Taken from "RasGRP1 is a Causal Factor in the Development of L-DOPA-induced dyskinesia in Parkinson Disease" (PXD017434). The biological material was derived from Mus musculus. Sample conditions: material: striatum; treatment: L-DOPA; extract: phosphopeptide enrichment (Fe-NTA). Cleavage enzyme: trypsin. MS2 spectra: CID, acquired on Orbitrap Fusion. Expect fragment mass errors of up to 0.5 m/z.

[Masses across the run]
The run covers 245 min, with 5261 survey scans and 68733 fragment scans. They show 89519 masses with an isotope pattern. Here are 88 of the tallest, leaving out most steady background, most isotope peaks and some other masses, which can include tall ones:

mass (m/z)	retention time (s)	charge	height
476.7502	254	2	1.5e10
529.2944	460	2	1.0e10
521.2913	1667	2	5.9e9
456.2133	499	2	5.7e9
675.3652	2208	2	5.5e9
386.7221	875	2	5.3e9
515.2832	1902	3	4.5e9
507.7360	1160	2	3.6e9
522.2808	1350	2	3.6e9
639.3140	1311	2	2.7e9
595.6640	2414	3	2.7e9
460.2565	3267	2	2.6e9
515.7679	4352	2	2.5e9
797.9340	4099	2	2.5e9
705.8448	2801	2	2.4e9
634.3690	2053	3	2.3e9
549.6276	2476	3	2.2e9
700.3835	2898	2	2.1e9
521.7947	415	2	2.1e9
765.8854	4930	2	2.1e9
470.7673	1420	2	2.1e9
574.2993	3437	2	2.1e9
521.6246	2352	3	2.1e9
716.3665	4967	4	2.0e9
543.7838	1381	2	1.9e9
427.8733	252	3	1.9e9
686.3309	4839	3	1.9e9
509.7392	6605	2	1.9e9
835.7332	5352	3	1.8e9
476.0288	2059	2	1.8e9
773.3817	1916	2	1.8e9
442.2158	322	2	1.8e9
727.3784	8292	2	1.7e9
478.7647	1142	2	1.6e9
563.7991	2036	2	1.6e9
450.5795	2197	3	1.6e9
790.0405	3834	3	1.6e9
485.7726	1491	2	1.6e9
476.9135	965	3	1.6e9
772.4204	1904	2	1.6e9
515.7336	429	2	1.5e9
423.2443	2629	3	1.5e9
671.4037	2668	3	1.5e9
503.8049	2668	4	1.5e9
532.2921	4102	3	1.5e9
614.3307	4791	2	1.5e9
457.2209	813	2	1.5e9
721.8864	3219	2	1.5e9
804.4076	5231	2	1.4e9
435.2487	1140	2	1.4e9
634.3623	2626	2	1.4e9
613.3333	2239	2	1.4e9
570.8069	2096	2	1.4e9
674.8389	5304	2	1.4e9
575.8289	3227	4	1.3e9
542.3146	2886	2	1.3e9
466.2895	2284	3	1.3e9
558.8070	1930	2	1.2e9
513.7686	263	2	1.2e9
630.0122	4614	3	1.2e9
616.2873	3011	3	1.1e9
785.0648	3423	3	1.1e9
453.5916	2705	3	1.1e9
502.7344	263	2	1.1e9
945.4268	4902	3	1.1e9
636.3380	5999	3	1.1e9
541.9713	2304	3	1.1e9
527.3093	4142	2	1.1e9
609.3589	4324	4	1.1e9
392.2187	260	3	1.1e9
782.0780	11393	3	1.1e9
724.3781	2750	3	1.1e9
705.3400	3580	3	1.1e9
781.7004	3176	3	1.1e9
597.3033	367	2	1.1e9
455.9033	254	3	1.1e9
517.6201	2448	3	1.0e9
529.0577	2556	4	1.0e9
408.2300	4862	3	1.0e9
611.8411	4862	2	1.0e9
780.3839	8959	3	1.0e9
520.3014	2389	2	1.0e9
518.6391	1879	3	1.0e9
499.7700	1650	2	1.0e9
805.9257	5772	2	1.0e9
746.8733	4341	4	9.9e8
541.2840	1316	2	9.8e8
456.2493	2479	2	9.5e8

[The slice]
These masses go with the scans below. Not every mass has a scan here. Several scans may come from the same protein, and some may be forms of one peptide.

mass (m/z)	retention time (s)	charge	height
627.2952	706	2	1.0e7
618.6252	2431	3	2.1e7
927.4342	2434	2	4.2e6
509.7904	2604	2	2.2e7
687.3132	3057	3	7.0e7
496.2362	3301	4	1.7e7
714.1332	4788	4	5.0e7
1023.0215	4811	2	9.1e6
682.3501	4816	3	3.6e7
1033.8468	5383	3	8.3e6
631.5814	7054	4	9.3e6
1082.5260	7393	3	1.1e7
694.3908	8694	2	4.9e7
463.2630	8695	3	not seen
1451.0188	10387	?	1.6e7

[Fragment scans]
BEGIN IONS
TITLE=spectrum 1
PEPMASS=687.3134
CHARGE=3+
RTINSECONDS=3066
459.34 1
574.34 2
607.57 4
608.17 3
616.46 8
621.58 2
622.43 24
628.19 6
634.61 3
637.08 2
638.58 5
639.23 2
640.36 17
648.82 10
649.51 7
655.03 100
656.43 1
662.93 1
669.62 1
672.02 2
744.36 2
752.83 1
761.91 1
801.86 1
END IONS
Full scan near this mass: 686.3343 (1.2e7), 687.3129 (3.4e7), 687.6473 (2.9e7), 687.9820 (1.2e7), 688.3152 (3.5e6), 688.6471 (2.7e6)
Annotation: no assignments
First choice: no peptide assigned

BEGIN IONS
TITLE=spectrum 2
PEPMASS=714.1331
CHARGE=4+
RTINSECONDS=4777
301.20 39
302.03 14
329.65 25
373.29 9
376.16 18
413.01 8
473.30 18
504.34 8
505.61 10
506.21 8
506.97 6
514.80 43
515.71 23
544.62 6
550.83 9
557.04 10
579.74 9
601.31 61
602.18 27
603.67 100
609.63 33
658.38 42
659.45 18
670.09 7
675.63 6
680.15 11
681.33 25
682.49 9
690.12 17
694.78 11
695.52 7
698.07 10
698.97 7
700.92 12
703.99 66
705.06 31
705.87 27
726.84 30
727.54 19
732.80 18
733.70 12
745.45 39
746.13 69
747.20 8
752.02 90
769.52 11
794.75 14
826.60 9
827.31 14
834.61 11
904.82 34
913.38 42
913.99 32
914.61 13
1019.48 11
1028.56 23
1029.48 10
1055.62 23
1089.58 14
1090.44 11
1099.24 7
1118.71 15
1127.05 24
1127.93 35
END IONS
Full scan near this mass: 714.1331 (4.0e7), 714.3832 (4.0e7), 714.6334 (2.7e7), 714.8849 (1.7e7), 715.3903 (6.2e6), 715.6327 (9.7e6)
Annotation: 301.20 (b(1)), 329.65 (y(4)²⁺ or b(2)²⁺), 373.29 (y(5)²⁺), 376.16 (y(1)), 413.01 (b(4)-H3PO4²⁺), 504.34 (y(2)), 514.80 (y(8)²⁺), 601.31 (y(3)), 602.18 (y(3) M+1), 609.63 (b(13)³⁺), 658.38 (y(4)), 659.45 (y(4) M+1), 700.92 (y(12)²⁺), 703.99 (b(16)³⁺), 727.54 (a(3) or b(9)²⁺), 732.80 (y(19)³⁺ or b(17)³⁺), 745.45 (y(5)), 752.02 (b(18)³⁺), 834.61 (b(11)²⁺), 913.38 (b(13)²⁺), 1019.48 (b(5) or b(15)²⁺), 1028.56 (y(8)), 1029.48 (y(8) M+1), 1089.58 (b(17)-H2O²⁺ or y(19)-H2O²⁺), 1127.05 (b(18)²⁺ or b(19)-H3PO4²⁺)
First choice: (+229.16)-AK(+229.16)PS(+79.97)PEHAPTISAPDASGPQK(+229.16) (outside chance); (+229.16)-AK(+229.16)PSPEHAPTIS(+79.97)APDASGPQK(+229.16) (outside chance); (+229.16)-AK(+229.16)PSPEHAPT(+79.97)ISAPDASGPQK(+229.16) (outside chance)
Localization is not certain.
From: Peroxisomal biogenesis factor 19 (Pex19, Q8VCI5)

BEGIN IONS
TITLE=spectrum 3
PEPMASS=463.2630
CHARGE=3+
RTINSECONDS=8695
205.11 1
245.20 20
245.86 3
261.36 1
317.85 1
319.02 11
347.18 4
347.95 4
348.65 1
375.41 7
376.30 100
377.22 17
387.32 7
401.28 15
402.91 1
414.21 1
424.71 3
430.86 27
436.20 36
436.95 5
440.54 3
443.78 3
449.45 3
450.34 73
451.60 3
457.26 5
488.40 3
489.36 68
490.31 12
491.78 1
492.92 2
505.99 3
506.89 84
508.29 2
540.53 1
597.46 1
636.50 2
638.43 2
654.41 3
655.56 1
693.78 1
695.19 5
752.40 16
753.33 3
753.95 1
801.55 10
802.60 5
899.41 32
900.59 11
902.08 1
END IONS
Annotation: 245.20 (y(2)²⁺), 319.02 (y(3)²⁺), 347.18 (y(4)²⁺), 376.30 (y(1)), 377.22 (y(1) M+1), 401.28 (b(6)-H3PO4²⁺), 430.86 (prec-H3PO4³⁺), 450.34 (b(6)²⁺), 489.36 (y(2)), 490.31 (y(2) M+1), 506.89 (b(7)²⁺), 508.29 (b(2)-NH3), 636.50 (y(3)), 638.43 (b(3)), 654.41 (b(5)-H3PO4), 655.56 (b(5)-H3PO4 M+1), 695.19 (b(4)), 752.40 (b(5)), 753.33 (b(5) M+1), 801.55 (b(6)-H3PO4), 802.60 (b(6)-H3PO4 M+1), 899.41 (b(6)), 900.59 (b(6) M+1)
First choice: (+229.16)-QS(+79.97)LGGFLK(+229.16) (secure)
From: Breast carcinoma-amplified sequence 1 homolog (Bcas1, Q80YN3)

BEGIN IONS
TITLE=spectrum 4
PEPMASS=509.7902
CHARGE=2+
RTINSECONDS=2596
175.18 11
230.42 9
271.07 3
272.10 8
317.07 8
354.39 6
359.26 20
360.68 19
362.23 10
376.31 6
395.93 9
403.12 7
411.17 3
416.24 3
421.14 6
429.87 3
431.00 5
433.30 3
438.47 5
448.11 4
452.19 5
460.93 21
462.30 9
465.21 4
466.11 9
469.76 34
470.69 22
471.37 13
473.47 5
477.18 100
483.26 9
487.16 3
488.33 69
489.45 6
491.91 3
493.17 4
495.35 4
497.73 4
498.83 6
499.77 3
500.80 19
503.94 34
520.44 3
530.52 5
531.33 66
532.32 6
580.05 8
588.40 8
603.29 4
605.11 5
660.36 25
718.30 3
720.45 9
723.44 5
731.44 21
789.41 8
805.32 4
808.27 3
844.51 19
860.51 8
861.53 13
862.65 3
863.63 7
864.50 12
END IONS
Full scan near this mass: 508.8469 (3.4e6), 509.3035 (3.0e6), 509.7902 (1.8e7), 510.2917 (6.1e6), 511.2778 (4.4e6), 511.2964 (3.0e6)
Annotation: 175.18 (y(1)), 359.26 (y(3)), 416.24 (b(2)), 471.37 (y(4)-NH3), 488.33 (y(4)), 489.45 (y(4) M+1), 500.80 (prec-H2O²⁺), 531.33 (b(3)), 532.32 (b(3) M+1), 603.29 (y(5)), 660.36 (b(4)), 731.44 (b(5)), 844.51 (b(6))
First choice: (+229.16)-SVDEALR (probable)
From: Peroxiredoxin-2 (Prdx2, Q61171) (or a close relative)

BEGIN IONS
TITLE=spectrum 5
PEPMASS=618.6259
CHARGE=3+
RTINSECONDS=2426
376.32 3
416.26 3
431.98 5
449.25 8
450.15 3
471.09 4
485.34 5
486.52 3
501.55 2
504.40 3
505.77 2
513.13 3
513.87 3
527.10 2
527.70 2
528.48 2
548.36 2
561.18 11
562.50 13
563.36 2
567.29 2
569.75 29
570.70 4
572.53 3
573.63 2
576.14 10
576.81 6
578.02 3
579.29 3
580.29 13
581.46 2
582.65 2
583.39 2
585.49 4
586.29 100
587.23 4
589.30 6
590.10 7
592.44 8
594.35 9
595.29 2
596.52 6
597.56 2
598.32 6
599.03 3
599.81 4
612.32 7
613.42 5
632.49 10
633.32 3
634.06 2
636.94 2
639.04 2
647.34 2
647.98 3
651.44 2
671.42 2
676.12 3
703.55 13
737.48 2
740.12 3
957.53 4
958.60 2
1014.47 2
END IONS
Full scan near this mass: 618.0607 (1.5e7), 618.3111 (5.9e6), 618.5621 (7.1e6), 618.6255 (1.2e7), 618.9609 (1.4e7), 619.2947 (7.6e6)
Annotation: 376.32 (y(1)), 416.26 (b(2)), 485.34 (b(3)-H3PO4), 504.40 (y(2)), 561.18 (y(3)), 576.14 (b(8)²⁺), 586.29 (prec-H3PO4³⁺), 598.32 (b(10)-H3PO4²⁺), 632.49 (y(4)), 633.32 (y(4) M+1), 703.55 (y(5)), 957.53 (b(6)), 958.60 (b(6) M+1)
First choice: (+229.16)-ADS(+79.97)VC(+57.02)DGHAAGQK(+229.16) (secure)
From: Breast carcinoma-amplified sequence 1 homolog (Bcas1, Q80YN3)

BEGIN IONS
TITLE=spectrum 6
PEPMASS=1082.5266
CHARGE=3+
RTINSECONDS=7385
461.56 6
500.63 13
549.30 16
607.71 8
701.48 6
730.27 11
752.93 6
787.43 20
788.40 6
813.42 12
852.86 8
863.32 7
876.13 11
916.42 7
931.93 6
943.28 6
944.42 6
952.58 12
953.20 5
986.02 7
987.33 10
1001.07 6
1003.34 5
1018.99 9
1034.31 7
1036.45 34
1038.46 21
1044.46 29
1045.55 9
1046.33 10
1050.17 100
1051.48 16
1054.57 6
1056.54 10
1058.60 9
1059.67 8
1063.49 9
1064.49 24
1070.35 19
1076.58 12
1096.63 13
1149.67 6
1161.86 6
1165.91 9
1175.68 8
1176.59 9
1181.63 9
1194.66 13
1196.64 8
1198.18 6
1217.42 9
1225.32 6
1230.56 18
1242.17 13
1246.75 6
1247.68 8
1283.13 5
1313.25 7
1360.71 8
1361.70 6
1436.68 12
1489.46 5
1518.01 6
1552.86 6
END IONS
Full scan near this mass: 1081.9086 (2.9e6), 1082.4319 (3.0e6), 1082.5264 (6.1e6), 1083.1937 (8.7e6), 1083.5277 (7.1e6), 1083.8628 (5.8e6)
Annotation: 500.63 (b(5)-H3PO4²⁺), 549.30 (b(5)²⁺), 607.71 (b(7)-H3PO4²⁺), 701.48 (b(9)-H3PO4²⁺), 730.27 (b(10)-H3PO4²⁺), 787.43 (y(7)), 788.40 (y(7) M+1), 916.42 (y(8)), 987.33 (b(15)-H3PO4²⁺), 1036.45 (b(15)²⁺ or b(16)-H3PO4²⁺), 1050.17 (prec-H3PO4³⁺), 1058.60 (y(9)-H2O), 1165.91 (b(17)²⁺), 1175.68 (y(10)), 1230.56 (b(18)²⁺), 1246.75 (y(11)), 1313.25 (b(20)-H2O²⁺), 1360.71 (y(12)), 1361.70 (y(12) M+1)
First choice: (+229.16)-S(+79.97)VK(+229.16)EDTLSTGAEENAVC(+57.02)ESPVETVR (favoured); (+229.16)-SVK(+229.16)EDTLS(+79.97)TGAEENAVC(+57.02)ESPVETVR (outside chance); (+229.16)-SVK(+229.16)EDT(+79.97)LSTGAEENAVC(+57.02)ESPVETVR (outside chance); (+229.16)-SVK(+229.16)EDTLST(+79.97)GAEENAVC(+57.02)ESPVETVR (outside chance)
Localization is not certain.
From: Breast carcinoma-amplified sequence 1 homolog (Bcas1, Q80YN3)

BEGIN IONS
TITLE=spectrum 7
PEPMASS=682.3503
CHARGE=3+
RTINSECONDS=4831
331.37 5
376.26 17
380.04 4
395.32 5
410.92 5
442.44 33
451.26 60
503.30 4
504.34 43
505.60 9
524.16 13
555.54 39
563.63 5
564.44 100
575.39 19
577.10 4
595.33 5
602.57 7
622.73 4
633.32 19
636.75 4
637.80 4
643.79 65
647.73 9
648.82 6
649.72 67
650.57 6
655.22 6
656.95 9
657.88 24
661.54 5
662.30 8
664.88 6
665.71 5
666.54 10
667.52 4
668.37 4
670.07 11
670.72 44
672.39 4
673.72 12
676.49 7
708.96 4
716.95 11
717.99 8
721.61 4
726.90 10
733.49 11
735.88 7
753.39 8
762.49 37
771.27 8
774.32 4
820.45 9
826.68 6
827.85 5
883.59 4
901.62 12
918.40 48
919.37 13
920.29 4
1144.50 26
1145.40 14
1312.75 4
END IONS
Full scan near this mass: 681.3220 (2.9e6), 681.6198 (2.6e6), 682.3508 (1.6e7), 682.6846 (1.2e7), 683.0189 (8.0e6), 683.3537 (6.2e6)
Annotation: 376.26 (y(1)), 442.44 (y(7)-H2O²⁺), 451.26 (y(7)²⁺), 504.34 (y(2)), 524.16 (b(8)-H3PO4²⁺), 555.54 (y(9)-H2O²⁺), 564.44 (y(9)²⁺), 575.39 (y(3)), 595.33 (b(3)), 647.73 (b(10)-H2O²⁺), 649.72 (prec-H3PO4³⁺), 656.95 (b(10)²⁺), 716.95 (y(12)-H2O²⁺), 726.90 (b(12)-H2O²⁺), 733.49 (y(5)), 735.88 (b(12)²⁺), 762.49 (b(13)-H2O²⁺), 771.27 (b(13)²⁺ or b(5)-H2O), 820.45 (b(6)-H3PO4), 901.62 (y(7)), 918.40 (b(6)), 919.37 (b(6) M+1), 1144.50 (b(8)), 1145.40 (b(8) M+1), 1312.75 (b(10))
First choice: (+229.16)-TPS(+79.97)PPEPEPAGTAQK(+229.16) (probable)
From: Breast carcinoma-amplified sequence 1 homolog (Bcas1, Q80YN3)

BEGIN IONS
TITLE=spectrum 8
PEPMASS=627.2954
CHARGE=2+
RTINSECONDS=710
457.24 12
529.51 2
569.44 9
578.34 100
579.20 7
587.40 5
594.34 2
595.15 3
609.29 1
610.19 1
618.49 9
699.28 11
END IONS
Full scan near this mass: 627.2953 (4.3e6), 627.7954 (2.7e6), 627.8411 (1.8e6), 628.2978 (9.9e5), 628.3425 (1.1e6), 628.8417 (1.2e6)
Annotation: 457.24 (y(4)), 578.34 (prec-H3PO4²⁺), 618.49 (prec-H2O²⁺), 699.28 (b(6)-H3PO4)
First choice: (+229.16)-GTGNAS(+79.97)PNAR (uncertain); (+229.16)-GT(+79.97)GNASPNAR (outside chance)
Localization is not certain.
From: Protein unc-13 homolog B (Unc13b, Q9Z1N9), if the peptide is right

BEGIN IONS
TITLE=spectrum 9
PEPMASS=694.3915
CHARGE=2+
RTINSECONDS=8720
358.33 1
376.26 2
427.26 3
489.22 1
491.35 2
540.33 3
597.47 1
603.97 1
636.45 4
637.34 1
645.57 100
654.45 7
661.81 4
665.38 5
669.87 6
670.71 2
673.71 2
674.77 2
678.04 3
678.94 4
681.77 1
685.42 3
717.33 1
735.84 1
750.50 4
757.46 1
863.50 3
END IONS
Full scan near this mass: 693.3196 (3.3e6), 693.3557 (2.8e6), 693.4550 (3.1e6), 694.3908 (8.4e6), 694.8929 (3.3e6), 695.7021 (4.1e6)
Annotation: 376.26 (y(1)), 427.26 (b(2)-H3PO4), 540.33 (b(3)-H3PO4), 636.45 (y(3)), 637.34 (y(3) M+1), 645.57 (prec-H3PO4²⁺), 654.45 (b(5)-H3PO4), 685.42 (prec-H2O²⁺), 750.50 (y(5)), 863.50 (y(6))
First choice: (+229.16)-QS(+79.97)LGGFLK(+229.16) (secure)
From: Breast carcinoma-amplified sequence 1 homolog (Bcas1, Q80YN3)

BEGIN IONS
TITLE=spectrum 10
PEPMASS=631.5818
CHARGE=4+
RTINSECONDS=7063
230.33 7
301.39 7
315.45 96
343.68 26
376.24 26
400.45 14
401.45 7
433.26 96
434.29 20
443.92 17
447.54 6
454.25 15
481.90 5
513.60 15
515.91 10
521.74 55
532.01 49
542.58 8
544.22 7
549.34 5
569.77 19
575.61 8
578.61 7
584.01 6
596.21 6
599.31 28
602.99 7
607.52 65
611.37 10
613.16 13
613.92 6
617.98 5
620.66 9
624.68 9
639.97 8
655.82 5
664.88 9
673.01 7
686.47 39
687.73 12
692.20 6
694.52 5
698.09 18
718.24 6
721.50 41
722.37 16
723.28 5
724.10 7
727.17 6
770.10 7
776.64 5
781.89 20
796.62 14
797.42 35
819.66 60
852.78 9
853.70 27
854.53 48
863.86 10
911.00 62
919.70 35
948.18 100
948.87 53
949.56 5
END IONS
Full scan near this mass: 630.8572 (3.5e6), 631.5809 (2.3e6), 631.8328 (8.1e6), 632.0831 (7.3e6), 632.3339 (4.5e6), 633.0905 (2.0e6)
Annotation: 315.45 (y(4)²⁺), 343.68 (y(5)²⁺), 376.24 (y(1)), 400.45 (y(6)²⁺ or b(4)²⁺), 433.26 (y(2)), 434.29 (y(2) M+1), 443.92 (y(7)²⁺), 549.34 (b(7)²⁺), 599.31 (y(10)²⁺), 607.52 (prec-H3PO4⁴⁺), 611.37 (y(4)-H2O), 613.16 (b(8)²⁺), 686.47 (y(5)), 721.50 (b(10)²⁺), 819.66 (b(12)²⁺), 919.70 (b(14)²⁺), 948.18 (b(15)²⁺)
First choice: (+229.16)-RMS(+79.97)DAQVQTDPVSIGPVGK(+229.16) (favoured); (+229.16)-RMSDAQVQT(+79.97)DPVSIGPVGK(+229.16) (outside chance)
Localization is not certain.
From: Breast carcinoma-amplified sequence 1 homolog (Bcas1, Q80YN3)

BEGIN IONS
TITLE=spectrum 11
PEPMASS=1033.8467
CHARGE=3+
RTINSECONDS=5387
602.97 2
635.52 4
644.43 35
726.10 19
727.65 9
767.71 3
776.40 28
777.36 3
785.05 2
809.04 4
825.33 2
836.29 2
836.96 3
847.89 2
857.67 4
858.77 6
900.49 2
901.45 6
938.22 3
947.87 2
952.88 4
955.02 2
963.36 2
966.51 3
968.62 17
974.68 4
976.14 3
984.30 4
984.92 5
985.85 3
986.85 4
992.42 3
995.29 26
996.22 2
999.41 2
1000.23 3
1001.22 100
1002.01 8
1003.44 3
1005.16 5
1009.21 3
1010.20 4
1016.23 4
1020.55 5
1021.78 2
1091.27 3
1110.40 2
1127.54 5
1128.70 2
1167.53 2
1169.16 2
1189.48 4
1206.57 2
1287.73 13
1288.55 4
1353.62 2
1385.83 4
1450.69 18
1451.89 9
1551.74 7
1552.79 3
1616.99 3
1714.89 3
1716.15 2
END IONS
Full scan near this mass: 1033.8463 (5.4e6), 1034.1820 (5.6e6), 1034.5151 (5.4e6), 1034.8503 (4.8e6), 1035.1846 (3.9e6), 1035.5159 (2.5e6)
Annotation: 644.43 (b(8)-H3PO4²⁺), 726.10 (y(12)²⁺), 776.40 (b(10)-H3PO4²⁺), 901.45 (y(7)), 938.22 (b(13)-H3PO4²⁺), 1001.22 (prec-H3PO4³⁺), 1127.54 (y(9)), 1128.70 (y(9) M+1), 1287.73 (b(8)-H3PO4), 1288.55 (b(8)-H3PO4 M+1), 1353.62 (y(11)), 1450.69 (y(12)), 1551.74 (b(10)-H3PO4), 1552.79 (b(10)-H3PO4 M+1), 1714.89 (y(14))
First choice: (+229.16)-TSNSVEK(+229.16)T(+79.97)PS(+79.97)PPEPEPAGTAQK(+229.16) (favoured)
From: Breast carcinoma-amplified sequence 1 homolog (Bcas1, Q80YN3), if the peptide is right

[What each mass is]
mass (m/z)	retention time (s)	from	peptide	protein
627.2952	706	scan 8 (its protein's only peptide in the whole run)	(+229.16)-GTGNAS(+79.97)PNAR (uncertain)	Unc13b, if the peptide is right (rests on one peptide)
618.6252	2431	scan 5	(+229.16)-ADS(+79.97)VC(+57.02)DGHAAGQK(+229.16)	Bcas1
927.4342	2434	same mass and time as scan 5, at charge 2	(+229.16)-ADS(+79.97)VC(+57.02)DGHAAGQK(+229.16)	Bcas1
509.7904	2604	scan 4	(+229.16)-SVDEALR	Prdx2 (or a close relative)
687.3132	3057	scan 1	not assigned	-
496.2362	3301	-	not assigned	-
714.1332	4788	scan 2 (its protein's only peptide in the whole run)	(+229.16)-AK(+229.16)PS(+79.97)PEHAPTISAPDASGPQK(+229.16) (site uncertain)	Pex19 (rests on one peptide)
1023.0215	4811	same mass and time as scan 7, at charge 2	(+229.16)-TPS(+79.97)PPEPEPAGTAQK(+229.16)	Bcas1
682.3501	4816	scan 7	(+229.16)-TPS(+79.97)PPEPEPAGTAQK(+229.16)	Bcas1
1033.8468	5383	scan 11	(+229.16)-TSNSVEK(+229.16)T(+79.97)PS(+79.97)PPEPEPAGTAQK(+229.16) (uncertain)	Bcas1, if the peptide is right
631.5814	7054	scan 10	(+229.16)-RMS(+79.97)DAQVQTDPVSIGPVGK(+229.16) (site uncertain)	Bcas1
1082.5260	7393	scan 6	(+229.16)-S(+79.97)VK(+229.16)EDTLSTGAEENAVC(+57.02)ESPVETVR (site uncertain)	Bcas1
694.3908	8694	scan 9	(+229.16)-QS(+79.97)LGGFLK(+229.16)	Bcas1
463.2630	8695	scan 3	(+229.16)-QS(+79.97)LGGFLK(+229.16)	Bcas1
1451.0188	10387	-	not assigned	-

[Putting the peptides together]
- Scans 3, 5, 6, 7, 9 and 10: 5 peptides of Breast carcinoma-amplified sequence 1 homolog (Bcas1, Q80YN3). These scans cover residues 314-326, 425-449, 523-537, 600-607 and 613-631 of its 633 residues. Scan 11 may belong here too.